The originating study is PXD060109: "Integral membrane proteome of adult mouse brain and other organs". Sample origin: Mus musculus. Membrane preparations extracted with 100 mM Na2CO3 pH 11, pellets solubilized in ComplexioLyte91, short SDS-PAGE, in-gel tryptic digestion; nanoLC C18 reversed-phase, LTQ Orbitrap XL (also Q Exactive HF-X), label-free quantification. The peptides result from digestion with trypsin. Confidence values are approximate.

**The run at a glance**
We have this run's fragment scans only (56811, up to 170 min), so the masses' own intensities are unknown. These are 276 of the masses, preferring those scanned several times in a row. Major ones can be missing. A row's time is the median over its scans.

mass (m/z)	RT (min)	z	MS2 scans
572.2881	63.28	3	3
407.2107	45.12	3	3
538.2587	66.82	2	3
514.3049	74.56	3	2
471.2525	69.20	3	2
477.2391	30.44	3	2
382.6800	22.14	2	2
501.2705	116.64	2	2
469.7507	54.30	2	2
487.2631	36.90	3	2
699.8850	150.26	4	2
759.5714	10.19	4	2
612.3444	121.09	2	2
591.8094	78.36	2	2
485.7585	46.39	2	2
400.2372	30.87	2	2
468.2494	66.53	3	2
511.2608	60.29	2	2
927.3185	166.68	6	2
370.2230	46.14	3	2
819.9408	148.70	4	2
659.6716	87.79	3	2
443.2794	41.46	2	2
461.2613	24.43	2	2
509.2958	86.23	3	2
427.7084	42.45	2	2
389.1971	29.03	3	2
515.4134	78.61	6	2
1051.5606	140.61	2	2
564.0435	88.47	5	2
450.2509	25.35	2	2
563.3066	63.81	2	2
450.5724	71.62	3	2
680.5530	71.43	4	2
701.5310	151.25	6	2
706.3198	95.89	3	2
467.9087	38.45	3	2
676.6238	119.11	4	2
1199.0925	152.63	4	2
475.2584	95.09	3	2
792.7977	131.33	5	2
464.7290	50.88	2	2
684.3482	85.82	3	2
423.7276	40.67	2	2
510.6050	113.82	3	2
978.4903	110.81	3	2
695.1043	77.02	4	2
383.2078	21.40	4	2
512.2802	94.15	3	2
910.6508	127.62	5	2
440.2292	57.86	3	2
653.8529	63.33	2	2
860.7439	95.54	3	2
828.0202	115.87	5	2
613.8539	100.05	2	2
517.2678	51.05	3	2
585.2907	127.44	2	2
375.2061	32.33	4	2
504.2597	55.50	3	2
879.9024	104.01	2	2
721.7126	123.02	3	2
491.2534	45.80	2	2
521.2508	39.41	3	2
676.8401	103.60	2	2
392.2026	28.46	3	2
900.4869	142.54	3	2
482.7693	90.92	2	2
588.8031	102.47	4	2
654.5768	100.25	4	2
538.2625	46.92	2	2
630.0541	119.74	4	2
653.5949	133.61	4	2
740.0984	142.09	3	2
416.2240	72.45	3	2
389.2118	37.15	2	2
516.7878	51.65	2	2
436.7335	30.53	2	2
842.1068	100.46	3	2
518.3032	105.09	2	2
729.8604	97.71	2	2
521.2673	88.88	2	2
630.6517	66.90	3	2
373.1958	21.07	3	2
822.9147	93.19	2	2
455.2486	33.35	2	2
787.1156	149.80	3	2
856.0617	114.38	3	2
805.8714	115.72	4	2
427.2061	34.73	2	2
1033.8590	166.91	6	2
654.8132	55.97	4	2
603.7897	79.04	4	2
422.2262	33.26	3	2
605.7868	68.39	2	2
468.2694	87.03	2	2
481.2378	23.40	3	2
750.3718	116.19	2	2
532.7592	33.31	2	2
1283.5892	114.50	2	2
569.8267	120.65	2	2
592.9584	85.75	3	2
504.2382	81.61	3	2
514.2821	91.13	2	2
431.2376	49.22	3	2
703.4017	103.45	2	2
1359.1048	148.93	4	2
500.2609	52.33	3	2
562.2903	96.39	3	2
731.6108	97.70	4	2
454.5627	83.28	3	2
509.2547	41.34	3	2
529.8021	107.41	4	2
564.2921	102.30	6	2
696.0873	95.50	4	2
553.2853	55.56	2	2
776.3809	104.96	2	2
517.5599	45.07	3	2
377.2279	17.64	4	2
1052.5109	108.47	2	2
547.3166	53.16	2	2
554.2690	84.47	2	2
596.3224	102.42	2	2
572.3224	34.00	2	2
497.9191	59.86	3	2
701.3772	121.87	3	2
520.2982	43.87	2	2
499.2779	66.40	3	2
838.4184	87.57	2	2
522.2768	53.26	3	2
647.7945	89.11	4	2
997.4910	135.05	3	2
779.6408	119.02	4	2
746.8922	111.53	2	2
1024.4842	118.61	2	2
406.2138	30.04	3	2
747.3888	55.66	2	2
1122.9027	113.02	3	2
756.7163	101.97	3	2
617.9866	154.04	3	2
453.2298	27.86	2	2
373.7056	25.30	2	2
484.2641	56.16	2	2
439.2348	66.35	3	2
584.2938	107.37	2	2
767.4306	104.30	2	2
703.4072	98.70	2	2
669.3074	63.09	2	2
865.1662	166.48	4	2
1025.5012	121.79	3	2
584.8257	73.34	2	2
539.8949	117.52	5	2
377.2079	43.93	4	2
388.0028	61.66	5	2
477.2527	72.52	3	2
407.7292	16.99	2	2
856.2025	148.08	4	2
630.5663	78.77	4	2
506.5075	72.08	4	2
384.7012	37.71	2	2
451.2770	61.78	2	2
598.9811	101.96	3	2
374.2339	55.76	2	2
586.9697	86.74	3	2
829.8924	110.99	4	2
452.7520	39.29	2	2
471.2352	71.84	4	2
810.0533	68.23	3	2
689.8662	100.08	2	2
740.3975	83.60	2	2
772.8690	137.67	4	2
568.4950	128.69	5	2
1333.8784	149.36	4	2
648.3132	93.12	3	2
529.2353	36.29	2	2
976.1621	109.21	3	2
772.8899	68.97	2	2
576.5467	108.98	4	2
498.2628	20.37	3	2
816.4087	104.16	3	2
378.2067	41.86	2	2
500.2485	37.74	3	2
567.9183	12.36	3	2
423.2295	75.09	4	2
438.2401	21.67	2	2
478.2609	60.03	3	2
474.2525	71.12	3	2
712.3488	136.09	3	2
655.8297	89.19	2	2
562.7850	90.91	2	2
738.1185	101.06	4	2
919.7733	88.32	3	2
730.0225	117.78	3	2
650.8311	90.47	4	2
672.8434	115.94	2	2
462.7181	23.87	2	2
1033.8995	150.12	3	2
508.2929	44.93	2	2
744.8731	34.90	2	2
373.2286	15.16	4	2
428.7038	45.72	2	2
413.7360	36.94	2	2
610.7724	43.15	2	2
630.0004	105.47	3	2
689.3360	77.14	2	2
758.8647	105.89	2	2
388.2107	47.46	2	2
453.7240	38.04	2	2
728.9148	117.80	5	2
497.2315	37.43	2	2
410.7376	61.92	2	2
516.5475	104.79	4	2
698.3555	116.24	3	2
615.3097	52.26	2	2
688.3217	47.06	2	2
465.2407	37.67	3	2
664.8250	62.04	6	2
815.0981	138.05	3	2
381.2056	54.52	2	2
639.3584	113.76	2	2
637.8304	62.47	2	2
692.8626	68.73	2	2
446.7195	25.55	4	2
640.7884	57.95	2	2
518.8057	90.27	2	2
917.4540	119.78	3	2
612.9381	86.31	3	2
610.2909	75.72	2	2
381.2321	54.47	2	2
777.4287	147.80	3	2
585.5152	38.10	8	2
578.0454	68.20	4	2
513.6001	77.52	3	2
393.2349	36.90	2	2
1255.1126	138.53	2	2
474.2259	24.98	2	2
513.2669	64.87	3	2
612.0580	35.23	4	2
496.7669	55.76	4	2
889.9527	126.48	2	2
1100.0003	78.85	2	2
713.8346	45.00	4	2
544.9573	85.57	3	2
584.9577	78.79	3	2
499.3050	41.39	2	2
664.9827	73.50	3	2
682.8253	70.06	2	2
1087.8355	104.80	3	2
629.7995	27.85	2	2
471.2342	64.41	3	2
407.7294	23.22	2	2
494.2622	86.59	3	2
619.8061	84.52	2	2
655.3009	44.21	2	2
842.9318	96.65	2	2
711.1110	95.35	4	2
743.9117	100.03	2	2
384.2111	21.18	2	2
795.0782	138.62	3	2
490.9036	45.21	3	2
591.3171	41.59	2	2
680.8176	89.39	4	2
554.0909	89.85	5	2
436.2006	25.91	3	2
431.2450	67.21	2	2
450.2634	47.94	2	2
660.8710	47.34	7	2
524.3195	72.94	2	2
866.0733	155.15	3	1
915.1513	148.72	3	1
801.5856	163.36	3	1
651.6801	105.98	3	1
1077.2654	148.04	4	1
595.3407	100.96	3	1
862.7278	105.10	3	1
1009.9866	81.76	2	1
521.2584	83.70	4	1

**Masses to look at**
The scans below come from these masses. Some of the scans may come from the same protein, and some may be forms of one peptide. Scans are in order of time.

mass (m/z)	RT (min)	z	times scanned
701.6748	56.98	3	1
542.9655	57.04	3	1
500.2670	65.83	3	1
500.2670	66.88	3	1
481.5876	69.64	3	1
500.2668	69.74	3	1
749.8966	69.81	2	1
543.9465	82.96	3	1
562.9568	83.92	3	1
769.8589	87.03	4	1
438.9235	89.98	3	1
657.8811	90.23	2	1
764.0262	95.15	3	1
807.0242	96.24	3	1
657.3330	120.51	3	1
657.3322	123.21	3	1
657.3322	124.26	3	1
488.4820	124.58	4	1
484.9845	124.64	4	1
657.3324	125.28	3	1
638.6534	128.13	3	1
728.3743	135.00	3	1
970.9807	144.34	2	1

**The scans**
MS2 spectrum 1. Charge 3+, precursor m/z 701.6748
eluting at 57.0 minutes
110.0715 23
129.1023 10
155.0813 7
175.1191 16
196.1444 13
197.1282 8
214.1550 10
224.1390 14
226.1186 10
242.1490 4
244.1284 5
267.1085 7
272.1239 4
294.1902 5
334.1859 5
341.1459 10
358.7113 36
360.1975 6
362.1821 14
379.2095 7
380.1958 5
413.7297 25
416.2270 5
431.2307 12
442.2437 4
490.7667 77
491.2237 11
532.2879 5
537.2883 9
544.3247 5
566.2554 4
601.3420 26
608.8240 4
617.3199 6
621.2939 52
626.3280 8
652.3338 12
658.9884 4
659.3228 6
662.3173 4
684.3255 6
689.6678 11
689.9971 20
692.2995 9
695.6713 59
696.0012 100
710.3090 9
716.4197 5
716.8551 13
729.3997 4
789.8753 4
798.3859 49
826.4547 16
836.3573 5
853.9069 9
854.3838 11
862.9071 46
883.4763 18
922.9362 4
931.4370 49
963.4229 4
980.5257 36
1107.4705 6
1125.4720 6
Possible identities:
#1 QLHEYETELEDERKQR | 99%
Peak labels: 110.0715 is immonium H; 175.1191 is y1; 214.1550 is a2; 224.1390 is b2-18; 242.1490 is b2; 267.1085 is int HE; 294.1902 is y4(2+); 358.7113 is y5(2+); 362.1821 is b3-17; 379.2095 is b3; 380.1958 is int LHE; 416.2270 is y6(2+); 491.2237 is b4-17; 537.2883 is y8(2+); 621.2939 is y14(3+); 652.3338 is y10(2+); 658.9884 is y15(3+); 659.3228 is y15(3+) M+1; 695.6713 is parent-18(3+); 696.0012 is parent-17(3+); 716.4197 is y5; 716.8551 is y11(2+); 789.8753 is y12-17(2+); 798.3859 is y12(2+); 853.9069 is y13-18(2+); 862.9071 is y13(2+); 931.4370 is y14(2+)

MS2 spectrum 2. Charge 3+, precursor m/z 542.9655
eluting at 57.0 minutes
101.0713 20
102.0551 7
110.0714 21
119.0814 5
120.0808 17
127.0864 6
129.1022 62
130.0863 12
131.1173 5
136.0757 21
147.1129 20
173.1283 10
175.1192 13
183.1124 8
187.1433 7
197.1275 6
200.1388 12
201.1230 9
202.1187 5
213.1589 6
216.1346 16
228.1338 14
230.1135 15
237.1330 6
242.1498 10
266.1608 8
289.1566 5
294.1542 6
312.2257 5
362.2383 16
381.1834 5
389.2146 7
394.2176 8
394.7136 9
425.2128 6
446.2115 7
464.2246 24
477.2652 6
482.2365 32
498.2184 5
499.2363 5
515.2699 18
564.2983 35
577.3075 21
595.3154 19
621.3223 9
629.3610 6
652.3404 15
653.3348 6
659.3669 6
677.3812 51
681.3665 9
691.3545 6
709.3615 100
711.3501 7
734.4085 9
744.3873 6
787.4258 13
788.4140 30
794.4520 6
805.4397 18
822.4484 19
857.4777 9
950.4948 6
Possible identities:
#1 [Carbamidomethyl]-HVSTLNIQLSDSKK | 45%
#2 H[Carbamidomethyl]VSTLNIQLSDSKK | 30%
Peak labels for the leading candidate: 101.0713 is immonium Q; 110.0714 is immonium H; 129.1022 is y1-18; 130.0863 is y1-17; 147.1129 is y1; 173.1283 is int LS-28; 183.1124 is int LS-18; 200.1388 is int LN-28; 201.1230 is int LS; 216.1346 is int SK; 228.1338 is int LN; 242.1498 is int IQ; 266.1608 is a2; 289.1566 is b5-18(2+); 294.1542 is b2; 362.2383 is y3; 381.1834 is b3; 394.2176 is y7-18(2+); 394.7136 is y7-17(2+); 464.2246 is b4-18; 477.2652 is y4; 482.2365 is b4; 564.2983 is y5; 577.3075 is b5-18; 595.3154 is b5; 659.3669 is y6-18; 677.3812 is y6; 681.3665 is a6; 691.3545 is b6-18; 709.3615 is b6; 787.4258 is y7-18; 788.4140 is y7-17; 794.4520 is a7; 805.4397 is y7; 822.4484 is b7; 950.4948 is b8

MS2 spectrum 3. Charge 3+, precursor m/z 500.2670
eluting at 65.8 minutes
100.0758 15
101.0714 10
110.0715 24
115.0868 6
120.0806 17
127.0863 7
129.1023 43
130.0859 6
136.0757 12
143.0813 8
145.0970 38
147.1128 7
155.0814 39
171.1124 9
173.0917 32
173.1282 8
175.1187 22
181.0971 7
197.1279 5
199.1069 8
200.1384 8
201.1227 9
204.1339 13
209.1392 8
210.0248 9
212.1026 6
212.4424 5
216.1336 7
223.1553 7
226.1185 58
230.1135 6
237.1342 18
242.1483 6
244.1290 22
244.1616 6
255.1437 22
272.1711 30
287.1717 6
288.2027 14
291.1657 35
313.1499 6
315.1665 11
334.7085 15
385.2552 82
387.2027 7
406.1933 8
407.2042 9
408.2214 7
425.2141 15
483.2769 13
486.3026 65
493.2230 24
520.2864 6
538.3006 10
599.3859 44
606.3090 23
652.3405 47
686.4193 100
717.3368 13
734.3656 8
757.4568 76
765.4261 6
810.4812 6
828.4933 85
Possible identities:
#1 HVSTLNIQLSD[Carbamidomethyl]SK | 60%
Peak labels: 101.0714 is immonium Q; 110.0715 is immonium H; 129.1023 is y1-18; 130.0859 is y1-17; 147.1128 is y1; 209.1392 is a2; 216.1336 is y2-18; 237.1342 is b2; 406.1933 is y3; 407.2042 is b4-18; 425.2141 is b4; 493.2230 is y4; 520.2864 is b5-18; 538.3006 is b5; 606.3090 is y5; 652.3405 is b6; 717.3368 is y6-17; 734.3656 is y6; 765.4261 is b7

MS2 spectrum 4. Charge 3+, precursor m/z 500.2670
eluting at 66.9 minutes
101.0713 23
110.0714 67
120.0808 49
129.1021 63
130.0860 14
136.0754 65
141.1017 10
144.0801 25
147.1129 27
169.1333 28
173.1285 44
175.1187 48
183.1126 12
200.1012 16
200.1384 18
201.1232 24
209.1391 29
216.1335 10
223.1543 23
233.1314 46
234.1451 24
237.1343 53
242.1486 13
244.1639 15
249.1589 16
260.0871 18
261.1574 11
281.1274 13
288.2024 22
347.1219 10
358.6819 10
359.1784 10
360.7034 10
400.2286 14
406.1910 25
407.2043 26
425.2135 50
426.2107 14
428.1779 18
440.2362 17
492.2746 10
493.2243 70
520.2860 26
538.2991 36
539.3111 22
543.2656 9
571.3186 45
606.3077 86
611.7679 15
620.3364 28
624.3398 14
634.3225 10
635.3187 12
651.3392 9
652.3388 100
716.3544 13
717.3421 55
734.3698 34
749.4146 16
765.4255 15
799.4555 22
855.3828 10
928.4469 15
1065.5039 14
Possible identities:
#1 HVSTLNIQLSD[Carbamidomethyl]SK | 90%
Peak labels: 101.0713 is immonium Q; 110.0714 is immonium H; 129.1021 is y1-18; 130.0860 is y1-17; 147.1129 is y1; 173.1285 is int LS-28; 183.1126 is int LS-18; 201.1232 is int LS; 209.1391 is a2; 216.1335 is y2-18; 234.1451 is y2; 237.1343 is b2; 242.1486 is int IQ; 260.0871 is int SD[Carbamidomethyl]; 347.1219 is int SD[Carbamidomethyl]S; 358.6819 is y6-18(2+); 359.1784 is y6-17(2+); 406.1910 is y3; 407.2043 is b4-18; 425.2135 is b4; 493.2243 is y4; 520.2860 is b5-18; 538.2991 is b5; 606.3077 is y5; 634.3225 is b6-18; 635.3187 is b6-17; 652.3388 is b6; 716.3544 is y6-18; 717.3421 is y6-17; 734.3698 is y6; 765.4255 is b7

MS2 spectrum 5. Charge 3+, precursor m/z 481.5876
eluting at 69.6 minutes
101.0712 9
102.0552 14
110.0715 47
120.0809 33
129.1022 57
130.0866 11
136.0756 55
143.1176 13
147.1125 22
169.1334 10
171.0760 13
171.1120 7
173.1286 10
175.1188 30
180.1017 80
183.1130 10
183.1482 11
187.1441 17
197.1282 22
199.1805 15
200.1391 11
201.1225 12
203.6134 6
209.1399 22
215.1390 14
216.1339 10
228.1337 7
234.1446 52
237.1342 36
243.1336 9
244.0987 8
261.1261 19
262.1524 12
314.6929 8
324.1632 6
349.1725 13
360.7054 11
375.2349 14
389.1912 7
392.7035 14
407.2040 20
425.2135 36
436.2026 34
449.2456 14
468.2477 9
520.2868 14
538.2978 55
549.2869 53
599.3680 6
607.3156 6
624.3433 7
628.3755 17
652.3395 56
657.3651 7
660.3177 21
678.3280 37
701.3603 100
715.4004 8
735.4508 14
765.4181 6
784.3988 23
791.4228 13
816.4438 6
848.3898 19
Against scan 4, the neutral mass is about 56.04 Da lighter. Shared peaks include scan 4's b2, b4, b5, b6, b7, y1 and y2. Moved by the same mass: that scan's y6 to 678.3280.
Possible identities:
#1 HVSTLNIQ[Deamidated]LSDSK | 99%
Peak labels: 110.0715 is immonium H; 129.1022 is y1-18; 130.0866 is y1-17; 147.1125 is y1; 173.1286 is int LS-28; 183.1130 is int LS-18; 187.1441 is int TL-28; 197.1282 is int TL-18; 200.1391 is int LN-28; 201.1225 is int LS; 209.1399 is a2; 215.1390 is int TL; 216.1339 is y2-18; 228.1337 is int LN; 234.1446 is y2; 237.1342 is b2; 243.1336 is int IQ[Deamidated]; 324.1632 is b3; 349.1725 is y3; 407.2040 is b4-18; 425.2135 is b4; 436.2026 is y4; 520.2868 is b5-18; 538.2978 is b5; 549.2869 is y5; 624.3433 is a6; 652.3395 is b6; 660.3177 is y6-18; 678.3280 is y6; 765.4181 is b7

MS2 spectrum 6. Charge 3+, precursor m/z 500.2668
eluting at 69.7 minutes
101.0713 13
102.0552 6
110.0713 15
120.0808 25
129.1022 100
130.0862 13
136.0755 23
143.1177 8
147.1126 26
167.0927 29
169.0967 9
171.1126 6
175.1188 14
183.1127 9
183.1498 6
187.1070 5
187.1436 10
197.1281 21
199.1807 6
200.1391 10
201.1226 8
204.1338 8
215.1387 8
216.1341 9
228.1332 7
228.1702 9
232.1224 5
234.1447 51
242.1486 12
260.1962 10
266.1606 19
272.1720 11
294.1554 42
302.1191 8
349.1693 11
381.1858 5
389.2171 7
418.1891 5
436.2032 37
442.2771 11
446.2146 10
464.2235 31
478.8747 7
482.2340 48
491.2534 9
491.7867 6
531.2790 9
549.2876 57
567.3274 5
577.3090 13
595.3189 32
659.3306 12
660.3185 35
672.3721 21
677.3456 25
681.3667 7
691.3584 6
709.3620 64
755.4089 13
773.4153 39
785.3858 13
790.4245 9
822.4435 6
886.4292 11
Possible identities:
#1 H[Carbamidomethyl]VSTLNIQLSDSK | 50%
#2 [Carbamidomethyl]-HVSTLNIQLSDSK | 25%
Peak labels for the leading candidate: 101.0713 is immonium Q; 110.0713 is immonium H; 129.1022 is y1-18; 130.0862 is y1-17; 147.1126 is y1; 167.0927 is a1; 169.0967 is int VS-18; 183.1127 is int LS-18; 187.1070 is int VS; 187.1436 is int TL-28; 197.1281 is int TL-18; 200.1391 is int LN-28; 201.1226 is int LS; 215.1387 is int TL; 216.1341 is y2-18; 228.1332 is int LN; 234.1447 is y2; 242.1486 is int IQ; 266.1606 is a2; 294.1554 is b2; 349.1693 is y3; 381.1858 is b3; 418.1891 is y4-18; 436.2032 is y4; 464.2235 is b4-18; 482.2340 is b4; 531.2790 is y5-18; 549.2876 is y5; 567.3274 is a5; 577.3090 is b5-18; 595.3189 is b5; 659.3306 is y6-18; 660.3185 is y6-17; 677.3456 is y6; 681.3667 is a6; 709.3620 is b6; 790.4245 is y7; 822.4435 is b7

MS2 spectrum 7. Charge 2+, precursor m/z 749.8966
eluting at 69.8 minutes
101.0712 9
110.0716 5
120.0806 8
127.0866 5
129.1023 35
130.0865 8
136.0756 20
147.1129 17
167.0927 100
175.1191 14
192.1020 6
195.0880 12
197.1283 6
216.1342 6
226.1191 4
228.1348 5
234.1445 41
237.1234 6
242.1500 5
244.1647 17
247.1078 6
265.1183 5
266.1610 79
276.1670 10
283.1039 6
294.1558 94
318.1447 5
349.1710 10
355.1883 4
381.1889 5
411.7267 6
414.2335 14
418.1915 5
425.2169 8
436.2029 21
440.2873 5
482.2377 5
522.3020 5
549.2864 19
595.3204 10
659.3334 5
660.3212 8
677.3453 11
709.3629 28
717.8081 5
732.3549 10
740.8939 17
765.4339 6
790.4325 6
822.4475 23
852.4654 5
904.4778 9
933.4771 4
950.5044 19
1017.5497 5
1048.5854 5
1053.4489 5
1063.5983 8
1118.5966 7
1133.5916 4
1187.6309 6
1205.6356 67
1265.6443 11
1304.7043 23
Compared with scan 5, the neutral mass is about 56.04 Da heavier. Shared peaks include scan 5's y1, y2, y3, y4 and y5.
Possible identities:
#1 H[Carbamidomethyl]VSTLNIQLSDSK | 85%
Peak labels: 101.0712 is immonium Q; 110.0716 is immonium H; 129.1023 is y1-18; 130.0865 is y1-17; 147.1129 is y1; 167.0927 is a1; 216.1342 is y2-18; 228.1348 is int LN; 234.1445 is y2; 242.1500 is int IQ; 266.1610 is a2; 294.1558 is b2; 349.1710 is y3; 355.1883 is b6(2+); 381.1889 is b3; 411.7267 is b7(2+); 418.1915 is y4-18; 436.2029 is y4; 482.2377 is b4; 549.2864 is y5; 595.3204 is b5; 659.3334 is y6-18; 660.3212 is y6-17; 677.3453 is y6; 709.3629 is b6; 740.8939 is parent-18(2+); 790.4325 is y7; 822.4475 is b7; 904.4778 is y8; 933.4771 is b8-17; 950.5044 is b8; 1017.5497 is y9; 1063.5983 is b9; 1118.5966 is y10; 1133.5916 is b10-17; 1187.6309 is y11-18; 1205.6356 is y11; 1265.6443 is b11; 1304.7043 is y12

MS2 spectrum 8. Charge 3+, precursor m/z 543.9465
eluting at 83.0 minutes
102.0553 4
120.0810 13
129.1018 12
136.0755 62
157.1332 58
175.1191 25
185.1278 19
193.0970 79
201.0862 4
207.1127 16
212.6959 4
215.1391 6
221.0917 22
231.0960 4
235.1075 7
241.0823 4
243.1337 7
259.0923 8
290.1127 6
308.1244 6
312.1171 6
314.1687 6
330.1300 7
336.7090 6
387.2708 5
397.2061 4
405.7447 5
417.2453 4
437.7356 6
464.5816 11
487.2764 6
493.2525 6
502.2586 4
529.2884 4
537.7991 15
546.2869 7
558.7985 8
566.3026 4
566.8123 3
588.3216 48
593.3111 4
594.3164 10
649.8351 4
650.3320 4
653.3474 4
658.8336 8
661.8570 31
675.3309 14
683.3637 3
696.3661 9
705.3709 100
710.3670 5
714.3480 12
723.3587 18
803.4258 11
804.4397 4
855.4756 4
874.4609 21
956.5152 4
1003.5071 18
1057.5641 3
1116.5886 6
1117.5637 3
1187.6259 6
Possible identities:
#1 ALEEALEAKEELER | 99%
Peak labels: 102.0553 is immonium E; 157.1332 is a2; 175.1191 is y1; 185.1278 is b2; 312.1171 is int EEA-18; 314.1687 is b3; 330.1300 is int EEA; 417.2453 is y3; 437.7356 is y7(2+); 493.2525 is y8-18(2+); 502.2586 is y8(2+); 546.2869 is y4; 558.7985 is y9(2+); 594.3164 is y10(2+); 649.8351 is y11-18(2+); 650.3320 is y11-17(2+); 658.8336 is y11(2+); 675.3309 is y5; 714.3480 is y12-18(2+); 723.3587 is y12(2+); 803.4258 is y6; 874.4609 is y7; 1003.5071 is y8; 1116.5886 is y9; 1187.6259 is y10

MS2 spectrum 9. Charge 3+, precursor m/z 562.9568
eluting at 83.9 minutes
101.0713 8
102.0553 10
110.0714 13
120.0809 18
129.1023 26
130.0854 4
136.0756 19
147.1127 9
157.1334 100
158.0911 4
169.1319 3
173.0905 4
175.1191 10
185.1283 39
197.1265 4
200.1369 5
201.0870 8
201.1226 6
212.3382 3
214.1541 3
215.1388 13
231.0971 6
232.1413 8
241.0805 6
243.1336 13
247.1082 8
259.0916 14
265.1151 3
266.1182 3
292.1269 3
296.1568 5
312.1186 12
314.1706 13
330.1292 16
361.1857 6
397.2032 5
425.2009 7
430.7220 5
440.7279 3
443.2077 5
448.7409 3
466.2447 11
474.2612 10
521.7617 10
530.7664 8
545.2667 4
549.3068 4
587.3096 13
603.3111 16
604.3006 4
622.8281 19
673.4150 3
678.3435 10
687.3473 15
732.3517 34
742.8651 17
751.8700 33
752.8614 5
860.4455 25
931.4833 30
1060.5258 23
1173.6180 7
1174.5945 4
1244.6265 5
Against scan 8, the neutral mass is about 57.03 Da heavier. The peaks in common include that scan's b2, b3 and y1. Shifted by that mass, divided by the ion's charge: that scan's y4 to 603.3111, y5 to 732.3517, y6 to 860.4455, y7 to 931.4833, y7(2+) to 466.2447.
Possible identities:
#1 ALEEALEAKEELE[Carbamidomethyl]R | 75%
Peak labels: 102.0553 is immonium E; 157.1334 is a2; 158.0911 is y1-17; 173.0905 is int EA-28; 175.1191 is y1; 185.1283 is b2; 201.0870 is int EA; 215.1388 is int LE-28; 231.0971 is int EE-28; 241.0805 is int EE-18; 243.1336 is int LE; 259.0916 is int EE; 296.1568 is b3-18; 312.1186 is int EEA-18; 314.1706 is b3; 330.1292 is int EEA; 361.1857 is y2; 425.2009 is b4-18; 430.7220 is y6(2+); 443.2077 is b4; 466.2447 is y7(2+); 474.2612 is y3; 521.7617 is y8-18(2+); 530.7664 is y8(2+); 587.3096 is y9(2+); 603.3111 is y4; 622.8281 is y10(2+); 678.3435 is y11-18(2+); 687.3473 is y11(2+); 732.3517 is y5; 742.8651 is y12-18(2+); 751.8700 is y12(2+); 860.4455 is y6; 931.4833 is y7; 1060.5258 is y8; 1173.6180 is y9

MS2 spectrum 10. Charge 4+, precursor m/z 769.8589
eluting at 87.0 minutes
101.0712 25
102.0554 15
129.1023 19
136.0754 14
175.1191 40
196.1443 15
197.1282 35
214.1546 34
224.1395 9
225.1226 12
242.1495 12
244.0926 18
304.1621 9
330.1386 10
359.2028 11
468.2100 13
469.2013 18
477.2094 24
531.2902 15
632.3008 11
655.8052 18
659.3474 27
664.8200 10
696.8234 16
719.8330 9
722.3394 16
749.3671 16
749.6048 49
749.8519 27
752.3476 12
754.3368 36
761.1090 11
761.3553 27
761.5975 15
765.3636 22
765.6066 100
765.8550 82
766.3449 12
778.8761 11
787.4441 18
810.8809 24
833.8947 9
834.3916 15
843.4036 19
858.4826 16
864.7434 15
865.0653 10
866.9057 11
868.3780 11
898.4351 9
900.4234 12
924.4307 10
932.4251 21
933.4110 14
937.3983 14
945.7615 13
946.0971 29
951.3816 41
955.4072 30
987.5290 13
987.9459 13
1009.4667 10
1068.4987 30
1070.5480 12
Possible identities:
#1 QLEDERNSLQDQLDEEM[Oxidation]EAKQNLER | 99%
Peak labels: 101.0712 is a1; 102.0554 is immonium E; 175.1191 is y1; 214.1546 is a2; 224.1395 is b2-18; 225.1226 is b2-17; 242.1495 is b2; 244.0926 is int QD; 304.1621 is y2; 468.2100 is b4-18; 469.2013 is b4-17; 531.2902 is y4; 632.3008 is y10(2+); 655.8052 is b11-18(2+); 659.3474 is y5; 696.8234 is y11(2+); 719.8330 is b12-18(2+); 722.3394 is y12-64(2+); 754.3368 is y12(2+); 765.3636 is parent-18(4+); 765.6066 is parent-17(4+); 765.8550 is parent-17(4+) M+1; 787.4441 is y6; 810.8809 is y13(2+); 833.8947 is b14-18(2+); 834.3916 is b14-17(2+); 858.4826 is y7; 868.3780 is b7-17; 900.4234 is y15-64(2+); 932.4251 is y15(2+); 945.7615 is y23(3+); 946.0971 is y23(3+) M+1; 955.4072 is b8-17; 987.5290 is y8; 987.9459 is y16-17(2+); 1068.4987 is b9-17

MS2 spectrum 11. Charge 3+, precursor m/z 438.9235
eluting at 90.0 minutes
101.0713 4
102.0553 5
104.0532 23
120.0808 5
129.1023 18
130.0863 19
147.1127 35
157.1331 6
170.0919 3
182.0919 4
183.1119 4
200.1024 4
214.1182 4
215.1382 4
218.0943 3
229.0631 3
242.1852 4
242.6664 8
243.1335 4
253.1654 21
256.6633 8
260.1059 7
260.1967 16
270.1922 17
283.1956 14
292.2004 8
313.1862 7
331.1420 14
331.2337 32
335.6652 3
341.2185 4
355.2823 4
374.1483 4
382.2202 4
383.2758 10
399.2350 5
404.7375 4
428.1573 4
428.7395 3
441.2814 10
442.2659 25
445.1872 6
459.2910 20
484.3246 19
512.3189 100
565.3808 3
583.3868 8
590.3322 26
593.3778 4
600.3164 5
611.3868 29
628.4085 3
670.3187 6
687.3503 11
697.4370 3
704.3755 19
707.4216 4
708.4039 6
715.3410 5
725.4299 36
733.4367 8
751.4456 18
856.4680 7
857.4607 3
Possible identities:
#1 LRLEVNMQALK | 99%
Peak labels: 101.0713 is immonium Q; 102.0553 is immonium E; 104.0532 is immonium M; 129.1023 is y1-18; 130.0863 is y1-17; 147.1127 is y1; 200.1024 is int QA; 214.1182 is int VN; 215.1382 is int LE-28; 242.1852 is y2-18; 243.1335 is int LE; 253.1654 is b2-17; 256.6633 is b4(2+); 260.1059 is int MQ; 260.1967 is y2; 270.1922 is b2; 313.1862 is int QAL; 331.1420 is int MQA; 331.2337 is y3; 355.2823 is a3; 374.1483 is int NMQ; 383.2758 is b3; 399.2350 is int RLE; 428.7395 is b7(2+); 441.2814 is y4-18; 442.2659 is y4-17; 445.1872 is int NMQA; 459.2910 is y4; 484.3246 is a4; 512.3189 is b4; 590.3322 is y5; 593.3778 is b5-18; 611.3868 is b5; 687.3503 is y6-17; 697.4370 is a6; 704.3755 is y6; 707.4216 is b6-18; 708.4039 is b6-17; 725.4299 is b6; 856.4680 is b7

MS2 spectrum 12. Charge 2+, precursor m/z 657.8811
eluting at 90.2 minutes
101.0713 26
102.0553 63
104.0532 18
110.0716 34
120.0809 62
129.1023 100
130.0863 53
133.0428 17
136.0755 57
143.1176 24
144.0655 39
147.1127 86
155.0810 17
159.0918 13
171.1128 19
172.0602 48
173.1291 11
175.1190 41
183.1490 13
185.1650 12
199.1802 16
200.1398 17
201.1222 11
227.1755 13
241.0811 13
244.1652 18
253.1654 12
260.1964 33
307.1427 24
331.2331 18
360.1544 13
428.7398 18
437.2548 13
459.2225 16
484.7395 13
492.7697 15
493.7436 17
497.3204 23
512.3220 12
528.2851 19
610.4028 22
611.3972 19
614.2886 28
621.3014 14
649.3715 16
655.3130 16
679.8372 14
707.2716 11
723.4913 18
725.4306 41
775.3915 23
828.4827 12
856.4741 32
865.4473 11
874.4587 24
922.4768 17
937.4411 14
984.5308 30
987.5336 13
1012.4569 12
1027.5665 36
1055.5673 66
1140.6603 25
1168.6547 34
Same neutral mass as scan 11, at another charge and at about the same time. Shared peaks include scan 11's b4, b5, b6, b7, b7(2+), y1, y2 and y3.
Possible identities:
#1 LRLEVNMQALK | 99%
Peak labels: 101.0713 is immonium Q; 102.0553 is immonium E; 104.0532 is immonium M; 129.1023 is y1-18; 130.0863 is y1-17; 147.1127 is y1; 253.1654 is b2-17; 260.1964 is y2; 331.2331 is y3; 428.7398 is b7(2+); 492.7697 is b8(2+); 512.3220 is b4; 528.2851 is b9(2+); 611.3972 is b5; 649.3715 is parent-17(2+); 725.4306 is b6; 828.4827 is a7; 856.4741 is b7; 984.5308 is b8; 1027.5665 is y9-18; 1055.5673 is b9; 1140.6603 is a10; 1168.6547 is b10

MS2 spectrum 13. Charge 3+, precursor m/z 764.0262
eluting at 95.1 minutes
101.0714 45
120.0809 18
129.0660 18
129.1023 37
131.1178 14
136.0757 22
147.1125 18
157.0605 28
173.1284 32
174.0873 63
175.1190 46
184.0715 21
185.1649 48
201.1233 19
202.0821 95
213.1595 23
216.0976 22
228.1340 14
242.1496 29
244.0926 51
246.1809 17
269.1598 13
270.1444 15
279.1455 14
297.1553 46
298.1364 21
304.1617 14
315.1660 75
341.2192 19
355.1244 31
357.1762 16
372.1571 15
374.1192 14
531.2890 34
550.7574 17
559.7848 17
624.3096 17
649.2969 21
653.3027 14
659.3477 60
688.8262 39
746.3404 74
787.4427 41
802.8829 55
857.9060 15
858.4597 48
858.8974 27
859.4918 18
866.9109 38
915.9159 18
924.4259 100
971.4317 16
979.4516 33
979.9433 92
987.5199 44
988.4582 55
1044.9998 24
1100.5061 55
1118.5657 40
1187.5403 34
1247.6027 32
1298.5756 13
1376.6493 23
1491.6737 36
Against scan 10, the neutral mass is about 786.35 Da lighter. Recurring here: scan 10's y1, y2, y4, y5, y6 and y8.
Possible identities:
#1 NSLQDQLDEEMEAKQNLER | 99%
Peak labels: 101.0714 is immonium Q; 173.1284 is int SL-28; 174.0873 is a2; 175.1190 is y1; 184.0715 is b2-18; 201.1233 is int SL; 202.0821 is b2; 216.0976 is int QD-28; 228.1340 is int NL; 242.1496 is int LQ; 244.0926 is int QD; 297.1553 is b3-18; 298.1364 is b3-17; 304.1617 is y2; 315.1660 is b3; 357.1762 is int LQD; 374.1192 is int DEE; 531.2890 is y4; 559.7848 is y9(2+); 624.3096 is y10(2+); 659.3477 is y5; 688.8262 is y11(2+); 746.3404 is y12(2+); 787.4427 is y6; 802.8829 is y13(2+); 857.9060 is y14-18(2+); 866.9109 is y14(2+); 915.9159 is y15-17(2+); 924.4259 is y15(2+); 979.4516 is y16-18(2+); 979.9433 is y16-17(2+); 987.5199 is y8; 988.4582 is y16(2+); 1044.9998 is y17(2+); 1118.5657 is y9; 1247.6027 is y10; 1376.6493 is y11; 1491.6737 is y12

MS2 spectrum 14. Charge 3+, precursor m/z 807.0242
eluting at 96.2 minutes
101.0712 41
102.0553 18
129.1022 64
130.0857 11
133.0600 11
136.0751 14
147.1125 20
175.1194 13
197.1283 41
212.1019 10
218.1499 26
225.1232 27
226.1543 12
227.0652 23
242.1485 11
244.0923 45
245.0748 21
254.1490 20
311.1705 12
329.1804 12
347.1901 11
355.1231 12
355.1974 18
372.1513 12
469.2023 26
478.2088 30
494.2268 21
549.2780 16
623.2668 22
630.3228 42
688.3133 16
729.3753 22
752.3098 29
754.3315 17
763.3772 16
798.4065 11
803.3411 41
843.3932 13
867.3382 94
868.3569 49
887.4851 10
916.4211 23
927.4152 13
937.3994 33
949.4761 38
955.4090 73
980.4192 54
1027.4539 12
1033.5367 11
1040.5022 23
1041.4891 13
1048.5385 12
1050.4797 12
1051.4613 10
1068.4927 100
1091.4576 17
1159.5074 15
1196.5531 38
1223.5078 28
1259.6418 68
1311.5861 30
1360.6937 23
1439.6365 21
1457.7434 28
Possible identities:
#1 [Gln->pyro-Glu]-QLEDERNSLQDQLDEEM[Oxidation]EAK | 99%
Peak labels: 101.0712 is immonium Q; 102.0553 is immonium E; 129.1022 is y1-18; 130.0857 is y1-17; 147.1125 is y1; 197.1283 is a2; 218.1499 is y2; 225.1232 is b2; 227.0652 is int ED-18; 242.1485 is int LQ; 244.0923 is int QD; 245.0748 is int ED; 329.1804 is y3-18; 347.1901 is y3; 372.1513 is int QDQ; 469.2023 is b8-18(2+); 478.2088 is b8(2+); 494.2268 is y4; 623.2668 is y5; 688.3133 is y6-64; 752.3098 is y6; 754.3315 is b6; 803.3411 is y7-64; 867.3382 is y7; 916.4211 is y8-64; 927.4152 is a8; 937.3994 is b8-18; 955.4090 is b8; 980.4192 is y8; 1040.5022 is a9; 1050.4797 is b9-18; 1051.4613 is b9-17; 1068.4927 is b9; 1091.4576 is y9-17; 1159.5074 is y10-64; 1196.5531 is b10; 1223.5078 is y10; 1311.5861 is b11; 1439.6365 is b12

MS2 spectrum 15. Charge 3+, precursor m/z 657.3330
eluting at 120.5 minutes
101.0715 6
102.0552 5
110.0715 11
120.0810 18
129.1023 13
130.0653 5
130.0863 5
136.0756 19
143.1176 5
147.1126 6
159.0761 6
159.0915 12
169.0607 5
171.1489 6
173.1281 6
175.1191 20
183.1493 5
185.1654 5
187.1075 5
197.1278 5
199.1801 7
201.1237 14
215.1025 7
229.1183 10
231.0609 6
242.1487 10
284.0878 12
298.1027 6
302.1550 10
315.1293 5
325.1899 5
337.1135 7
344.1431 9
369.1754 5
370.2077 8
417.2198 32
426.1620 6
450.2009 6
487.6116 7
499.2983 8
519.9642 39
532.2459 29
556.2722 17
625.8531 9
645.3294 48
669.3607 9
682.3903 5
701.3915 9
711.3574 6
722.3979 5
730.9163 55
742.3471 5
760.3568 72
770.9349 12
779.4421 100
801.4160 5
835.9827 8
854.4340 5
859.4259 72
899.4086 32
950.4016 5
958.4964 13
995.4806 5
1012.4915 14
Possible identities:
#1 LQQE[Carbamidomethyl]LDDLVVDLDNQR | 85%
Peak labels: 101.0715 is immonium Q; 175.1191 is y1; 187.1075 is int VD-28; 201.1237 is int LD-28; 215.1025 is int VD; 229.1183 is int LD; 231.0609 is int DD; 242.1487 is b2; 315.1293 is int QE[Carbamidomethyl]; 344.1431 is int LDD; 370.2077 is b3; 417.2198 is y3; 532.2459 is y4; 556.2722 is b4; 645.3294 is y5; 669.3607 is b5; 742.3471 is y6-18; 760.3568 is y6; 859.4259 is y7; 899.4086 is b7; 958.4964 is y8; 1012.4915 is b8

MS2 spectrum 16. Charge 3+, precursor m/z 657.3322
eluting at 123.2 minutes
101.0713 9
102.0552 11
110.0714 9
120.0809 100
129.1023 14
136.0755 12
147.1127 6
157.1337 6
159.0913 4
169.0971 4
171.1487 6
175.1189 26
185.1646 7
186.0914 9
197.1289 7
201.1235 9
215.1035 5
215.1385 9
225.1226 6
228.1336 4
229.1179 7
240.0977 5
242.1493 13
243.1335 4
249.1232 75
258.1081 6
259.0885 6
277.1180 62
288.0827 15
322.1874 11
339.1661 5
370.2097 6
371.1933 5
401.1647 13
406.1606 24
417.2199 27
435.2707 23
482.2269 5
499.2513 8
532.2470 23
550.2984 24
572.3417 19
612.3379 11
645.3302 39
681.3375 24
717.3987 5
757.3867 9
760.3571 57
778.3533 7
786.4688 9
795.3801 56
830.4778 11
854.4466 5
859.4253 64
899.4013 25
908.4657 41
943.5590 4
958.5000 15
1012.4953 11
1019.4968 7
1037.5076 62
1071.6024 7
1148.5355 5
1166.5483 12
Possible identities:
#1 LQQELDD[Carbamidomethyl]LVVDLDNQR | 40%
#2 LQQELD[Carbamidomethyl]DLVVDLDNQR | 35%
Peak labels for the leading candidate: 101.0713 is immonium Q; 102.0552 is immonium E; 175.1189 is y1; 225.1226 is b2-17; 242.1493 is b2; 370.2097 is b3; 371.1933 is int QEL; 401.1647 is int LDD[Carbamidomethyl]; 417.2199 is y3; 482.2269 is b4-17; 499.2513 is b4; 532.2470 is y4; 612.3379 is b5; 645.3302 is y5; 760.3571 is y6; 859.4253 is y7; 899.4013 is b7; 958.5000 is y8; 1012.4953 is b8

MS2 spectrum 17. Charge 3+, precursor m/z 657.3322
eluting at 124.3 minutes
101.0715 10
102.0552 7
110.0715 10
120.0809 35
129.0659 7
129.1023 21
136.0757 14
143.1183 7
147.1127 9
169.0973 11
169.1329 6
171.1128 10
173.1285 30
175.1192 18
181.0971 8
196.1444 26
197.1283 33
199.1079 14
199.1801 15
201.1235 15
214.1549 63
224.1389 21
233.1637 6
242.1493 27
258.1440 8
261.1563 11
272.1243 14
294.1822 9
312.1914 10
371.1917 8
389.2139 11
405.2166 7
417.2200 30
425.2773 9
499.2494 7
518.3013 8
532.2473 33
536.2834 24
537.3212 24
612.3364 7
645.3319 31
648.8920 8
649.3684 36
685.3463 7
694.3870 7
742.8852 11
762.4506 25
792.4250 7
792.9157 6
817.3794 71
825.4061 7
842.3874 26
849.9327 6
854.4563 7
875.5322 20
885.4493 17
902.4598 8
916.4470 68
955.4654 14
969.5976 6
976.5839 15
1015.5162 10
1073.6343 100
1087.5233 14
Same precursor as scan 15, but 4 min later. A modification may sit on another residue here, which would move the fragments between the two sites. Recurring here: scan 15's b2, y1, y3, y4 and y5.
Possible identities:
#1 LQQELDDLVVD[Carbamidomethyl]LDNQR | 90%
Peak labels: 101.0715 is immonium Q; 102.0552 is immonium E; 175.1192 is y1; 214.1549 is a2; 224.1389 is b2-18; 242.1493 is b2; 371.1917 is int QEL; 417.2200 is y3; 499.2494 is b4; 532.2473 is y4; 612.3364 is b5; 645.3319 is y5; 817.3794 is y6; 842.3874 is b7; 916.4470 is y7; 955.4654 is b8; 1015.5162 is y8

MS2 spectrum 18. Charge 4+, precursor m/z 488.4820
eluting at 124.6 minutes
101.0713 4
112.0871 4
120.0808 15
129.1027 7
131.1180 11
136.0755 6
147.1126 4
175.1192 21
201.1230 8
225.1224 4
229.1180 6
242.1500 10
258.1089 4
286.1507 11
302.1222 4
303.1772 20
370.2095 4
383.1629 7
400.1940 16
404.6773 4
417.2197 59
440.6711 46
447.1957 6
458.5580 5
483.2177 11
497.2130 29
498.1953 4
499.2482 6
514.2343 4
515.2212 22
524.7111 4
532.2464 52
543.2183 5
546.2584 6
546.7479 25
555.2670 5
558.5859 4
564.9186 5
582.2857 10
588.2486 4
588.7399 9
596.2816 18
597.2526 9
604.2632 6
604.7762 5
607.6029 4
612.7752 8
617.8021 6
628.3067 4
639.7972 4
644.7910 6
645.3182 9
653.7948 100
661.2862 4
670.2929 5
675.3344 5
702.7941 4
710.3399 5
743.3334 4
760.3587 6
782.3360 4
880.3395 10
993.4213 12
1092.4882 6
Against scan 17, this peptide measures about 19.08 Da lighter. The peaks in common include that scan's b2, b4, y1, y3 and y4.
Possible identities:
#1 LQQELDDLVVDLDNQR, carrying a calcium ion in place of two protons (+37.947 Da) at an undetermined site | 90%
Peak labels: 101.0713 is immonium Q; 112.0871 is immonium R-17; 175.1192 is y1; 225.1224 is b2-17; 242.1500 is b2; 286.1507 is y2-17; 303.1772 is y2; 370.2095 is b3; 400.1940 is y3-17; 417.2197 is y3; 499.2482 is b4; 514.2343 is y4-18; 515.2212 is y4-17; 532.2464 is y4; 628.3067 is y5-17; 661.2862 is y11-18(2+); 670.2929 is y11(2+); 743.3334 is y6-17; 760.3587 is y6; 880.3395 is b7; 993.4213 is b8; 1092.4882 is b9

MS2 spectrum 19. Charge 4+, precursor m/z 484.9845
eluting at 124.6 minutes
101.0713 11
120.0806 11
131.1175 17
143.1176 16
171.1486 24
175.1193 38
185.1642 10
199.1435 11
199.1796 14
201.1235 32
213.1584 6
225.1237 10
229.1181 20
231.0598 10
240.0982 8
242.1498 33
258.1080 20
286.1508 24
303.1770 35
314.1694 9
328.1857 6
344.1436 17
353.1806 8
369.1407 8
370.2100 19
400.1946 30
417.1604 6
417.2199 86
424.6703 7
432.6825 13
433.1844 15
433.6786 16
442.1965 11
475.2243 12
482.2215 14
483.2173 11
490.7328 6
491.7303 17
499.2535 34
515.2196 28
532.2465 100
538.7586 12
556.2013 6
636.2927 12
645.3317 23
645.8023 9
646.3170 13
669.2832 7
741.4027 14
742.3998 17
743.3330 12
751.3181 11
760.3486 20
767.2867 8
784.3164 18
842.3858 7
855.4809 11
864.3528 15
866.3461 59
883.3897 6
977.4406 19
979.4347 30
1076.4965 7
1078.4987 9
Possible identities: no confident match

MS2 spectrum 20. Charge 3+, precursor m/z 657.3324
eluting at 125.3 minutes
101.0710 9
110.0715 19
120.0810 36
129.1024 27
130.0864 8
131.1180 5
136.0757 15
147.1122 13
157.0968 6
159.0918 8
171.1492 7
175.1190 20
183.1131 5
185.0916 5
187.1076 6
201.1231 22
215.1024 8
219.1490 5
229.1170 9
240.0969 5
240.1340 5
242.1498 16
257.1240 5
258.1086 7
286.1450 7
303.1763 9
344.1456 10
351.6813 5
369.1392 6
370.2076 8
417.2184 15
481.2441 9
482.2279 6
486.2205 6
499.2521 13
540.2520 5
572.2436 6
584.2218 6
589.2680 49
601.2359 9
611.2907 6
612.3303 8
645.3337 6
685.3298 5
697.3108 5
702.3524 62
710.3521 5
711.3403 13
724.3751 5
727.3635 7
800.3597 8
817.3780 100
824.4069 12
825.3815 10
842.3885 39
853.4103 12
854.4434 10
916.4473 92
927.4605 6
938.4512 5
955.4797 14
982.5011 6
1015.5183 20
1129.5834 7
The same precursor as scan 17. A modification may sit on another residue here, which would move the fragments between the two sites. Shared peaks include that scan's b5, b7, b8, y1, y3, y6, y7 and y8.
Possible identities:
#1 LQQELDDLVVDLD[Carbamidomethyl]NQR | 90%
Peak labels: 101.0710 is immonium Q; 175.1190 is y1; 187.1076 is int VD-28; 201.1231 is int LD-28; 215.1024 is int VD; 229.1170 is int LD; 240.0969 is int QE-18; 242.1498 is b2; 257.1240 is int QQ; 258.1086 is int QE; 303.1763 is y2; 344.1456 is int LDD; 351.6813 is y5(2+); 370.2076 is b3; 417.2184 is y3; 481.2441 is b4-18; 482.2279 is b4-17; 486.2205 is int QELD; 499.2521 is b4; 572.2436 is y4-17; 589.2680 is y4; 612.3303 is b5; 685.3298 is y5-17; 702.3524 is y5; 727.3635 is b6; 800.3597 is y6-17; 817.3780 is y6; 842.3885 is b7; 916.4473 is y7; 938.4512 is b8-17; 955.4797 is b8; 1015.5183 is y8

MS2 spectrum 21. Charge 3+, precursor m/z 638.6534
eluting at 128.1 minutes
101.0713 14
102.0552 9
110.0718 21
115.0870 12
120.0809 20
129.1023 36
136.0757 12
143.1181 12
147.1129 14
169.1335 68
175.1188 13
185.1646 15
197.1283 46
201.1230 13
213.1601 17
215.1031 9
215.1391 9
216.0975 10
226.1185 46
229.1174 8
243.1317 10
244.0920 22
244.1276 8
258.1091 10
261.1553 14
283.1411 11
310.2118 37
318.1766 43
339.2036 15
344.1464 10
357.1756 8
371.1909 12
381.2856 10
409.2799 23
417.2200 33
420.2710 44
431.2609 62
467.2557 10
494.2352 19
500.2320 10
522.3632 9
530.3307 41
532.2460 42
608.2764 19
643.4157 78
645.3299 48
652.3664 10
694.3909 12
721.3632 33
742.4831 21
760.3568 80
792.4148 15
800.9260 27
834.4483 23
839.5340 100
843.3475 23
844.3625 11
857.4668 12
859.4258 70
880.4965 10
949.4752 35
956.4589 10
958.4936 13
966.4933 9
Against scan 17, this peptide measures about 56.04 Da lighter. Shared peaks include that scan's y1, y3, y4 and y5.
Possible identities:
#1 LQ[Deamidated]QELDDLVVDLDNQR | 90%
#2 LQQ[Deamidated]ELDDLVVDLDNQR | 5%
Peak labels for the leading candidate: 101.0713 is immonium Q; 102.0552 is immonium E; 175.1188 is y1; 215.1391 is a2; 243.1317 is b2; 344.1464 is int LDD; 371.1909 is b3; 417.2200 is y3; 500.2320 is b4; 532.2460 is y4; 645.3299 is y5; 760.3568 is y6; 859.4258 is y7; 956.4589 is b8; 958.4936 is y8

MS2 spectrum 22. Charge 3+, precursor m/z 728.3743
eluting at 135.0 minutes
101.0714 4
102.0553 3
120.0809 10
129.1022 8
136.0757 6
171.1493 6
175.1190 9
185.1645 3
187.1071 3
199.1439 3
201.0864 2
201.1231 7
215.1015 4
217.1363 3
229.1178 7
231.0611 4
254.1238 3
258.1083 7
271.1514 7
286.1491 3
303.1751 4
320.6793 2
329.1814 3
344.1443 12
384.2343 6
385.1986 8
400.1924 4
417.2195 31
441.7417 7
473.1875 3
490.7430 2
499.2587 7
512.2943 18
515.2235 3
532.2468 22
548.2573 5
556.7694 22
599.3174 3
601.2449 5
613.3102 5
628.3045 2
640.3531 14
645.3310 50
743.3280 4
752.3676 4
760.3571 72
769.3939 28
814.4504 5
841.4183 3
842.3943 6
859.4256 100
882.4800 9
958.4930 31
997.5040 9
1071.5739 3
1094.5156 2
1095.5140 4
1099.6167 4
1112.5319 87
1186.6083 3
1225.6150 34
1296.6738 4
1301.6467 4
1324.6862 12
Compared with scan 15, the neutral mass is about 213.12 Da heavier. Recurring here: that scan's y1, y3, y4, y5, y6, y7 and y8. Shifted by that mass: scan 15's b4 to 769.3939 (b6 here), b5 to 882.4800 (b7 here), b7 to 1112.5319 (b9 here), b8 to 1225.6150 (b10 here).
Possible identities:
#1 NRLQQELDDLVVDLDNQR | 99%
Peak labels: 101.0714 is immonium Q; 102.0553 is immonium E; 171.1493 is int VV-28; 175.1190 is y1; 187.1071 is int VD-28; 199.1439 is int VV; 201.1231 is int LD-28; 215.1015 is int VD; 229.1178 is int LD; 231.0611 is int DD; 254.1238 is b2-17; 258.1083 is int QE; 271.1514 is b2; 286.1491 is y2-17; 303.1751 is y2; 320.6793 is b5(2+); 344.1443 is int LDD; 384.2343 is b3; 385.1986 is b6(2+); 400.1924 is y3-17; 417.2195 is y3; 441.7417 is b7(2+); 473.1875 is int ELDD; 490.7430 is b8-17(2+); 499.2587 is b8(2+); 512.2943 is b4; 515.2235 is y4-17; 532.2468 is y4; 548.2573 is b9-17(2+); 556.7694 is b9(2+); 613.3102 is b10(2+); 628.3045 is y5-17; 640.3531 is b5; 645.3310 is y5; 743.3280 is y6-17; 752.3676 is b6-17; 760.3571 is y6; 769.3939 is b6; 841.4183 is y7-18; 842.3943 is y7-17; 859.4256 is y7; 882.4800 is b7; 958.4930 is y8; 997.5040 is b8; 1071.5739 is y9; 1094.5156 is b9-18; 1095.5140 is b9-17; 1112.5319 is b9; 1186.6083 is y10; 1225.6150 is b10; 1324.6862 is b11

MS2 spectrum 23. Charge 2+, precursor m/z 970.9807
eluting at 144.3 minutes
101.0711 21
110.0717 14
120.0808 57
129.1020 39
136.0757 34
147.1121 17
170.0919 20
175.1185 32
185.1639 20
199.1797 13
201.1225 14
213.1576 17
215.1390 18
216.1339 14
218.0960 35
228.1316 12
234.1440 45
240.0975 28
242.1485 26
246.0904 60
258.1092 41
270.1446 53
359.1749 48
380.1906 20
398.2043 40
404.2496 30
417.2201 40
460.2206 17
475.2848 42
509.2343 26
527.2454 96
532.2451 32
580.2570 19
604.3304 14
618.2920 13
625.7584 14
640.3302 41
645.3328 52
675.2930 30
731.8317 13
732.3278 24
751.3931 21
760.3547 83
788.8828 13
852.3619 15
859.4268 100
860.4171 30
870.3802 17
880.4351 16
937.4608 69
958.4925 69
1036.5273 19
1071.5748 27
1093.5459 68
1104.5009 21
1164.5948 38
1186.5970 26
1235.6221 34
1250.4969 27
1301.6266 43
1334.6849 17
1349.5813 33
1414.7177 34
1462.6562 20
Relative to scan 17, this peptide measures about 29.03 Da lighter. The peaks in common include scan 17's y1, y3, y4 and y5.
Possible identities:
#1 [Formyl]-LQQELDDLVVDLDNQR | 85%
Peak labels: 101.0711 is immonium Q; 175.1185 is y1; 185.1639 is int LV-28; 213.1576 is int LV; 240.0975 is int QE-18; 242.1485 is a2; 258.1092 is int QE; 270.1446 is b2; 380.1906 is b3-18; 398.2043 is b3; 417.2201 is y3; 509.2343 is b4-18; 527.2454 is b4; 532.2451 is y4; 640.3302 is b5; 645.3328 is y5; 760.3547 is y6; 852.3619 is b7-18; 859.4268 is y7; 870.3802 is b7; 958.4925 is y8; 1071.5748 is y9; 1186.5970 is y10; 1301.6266 is y11; 1414.7177 is y12

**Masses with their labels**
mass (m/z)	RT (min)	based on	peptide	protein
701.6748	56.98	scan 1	QLHEYETELEDERKQR	Myh11
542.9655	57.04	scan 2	[Carbamidomethyl]-HVSTLNIQLSDSKK (only a guess)	Myh11, if the peptide is right
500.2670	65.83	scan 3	HVSTLNIQLSD[Carbamidomethyl]SK (uncertain)	Myh11, if the peptide is right
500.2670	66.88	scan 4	HVSTLNIQLSD[Carbamidomethyl]SK	Myh11
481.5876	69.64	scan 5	HVSTLNIQ[Deamidated]LSDSK	Myh11
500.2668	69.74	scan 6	H[Carbamidomethyl]VSTLNIQLSDSK (only a guess)	Myh11, if the peptide is right
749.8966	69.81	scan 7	H[Carbamidomethyl]VSTLNIQLSDSK	Myh11
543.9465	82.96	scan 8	ALEEALEAKEELER	Myh11
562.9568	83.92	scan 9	ALEEALEAKEELE[Carbamidomethyl]R (uncertain)	Myh11, if the peptide is right
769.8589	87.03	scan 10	QLEDERNSLQDQLDEEM[Oxidation]EAKQNLER	Myh11
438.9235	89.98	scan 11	LRLEVNMQALK	Myh11
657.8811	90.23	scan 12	LRLEVNMQALK	Myh11
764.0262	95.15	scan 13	NSLQDQLDEEMEAKQNLER	Myh11
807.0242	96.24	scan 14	[Gln->pyro-Glu]-QLEDERNSLQDQLDEEM[Oxidation]EAK	Myh11
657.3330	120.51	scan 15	LQQE[Carbamidomethyl]LDDLVVDLDNQR	Myh11
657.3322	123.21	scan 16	LQQELDD[Carbamidomethyl]LVVDLDNQR (only a guess)	Myh11, if the peptide is right
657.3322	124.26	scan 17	LQQELDDLVVD[Carbamidomethyl]LDNQR	Myh11
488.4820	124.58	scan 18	LQQELDDLVVDLDNQR plus a calcium ion in place of two protons (+37.947 Da), site not determined	Myh11
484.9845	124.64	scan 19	unassigned	-
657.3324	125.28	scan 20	LQQELDDLVVDLD[Carbamidomethyl]NQR	Myh11
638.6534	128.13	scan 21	LQ[Deamidated]QELDDLVVDLDNQR (site uncertain)	Myh11
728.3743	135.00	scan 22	NRLQQELDDLVVDLDNQR	Myh11
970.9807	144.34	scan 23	[Formyl]-LQQELDDLVVDLDNQR	Myh11

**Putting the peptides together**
- Scans 1, 4, 5, 7, 8, 10, 11, 12, 13, 14, 15, 17, 18, 20, 21, 22 and 23: 9 peptides of Myosin-11 (Myh11, O08638). These scans cover residues 1340-1377, 1423-1440, 1491-1504, 1563-1573 and 1597-1612 of its 1972 residues. Scans 2, 3, 6, 9 and 16 may belong here too.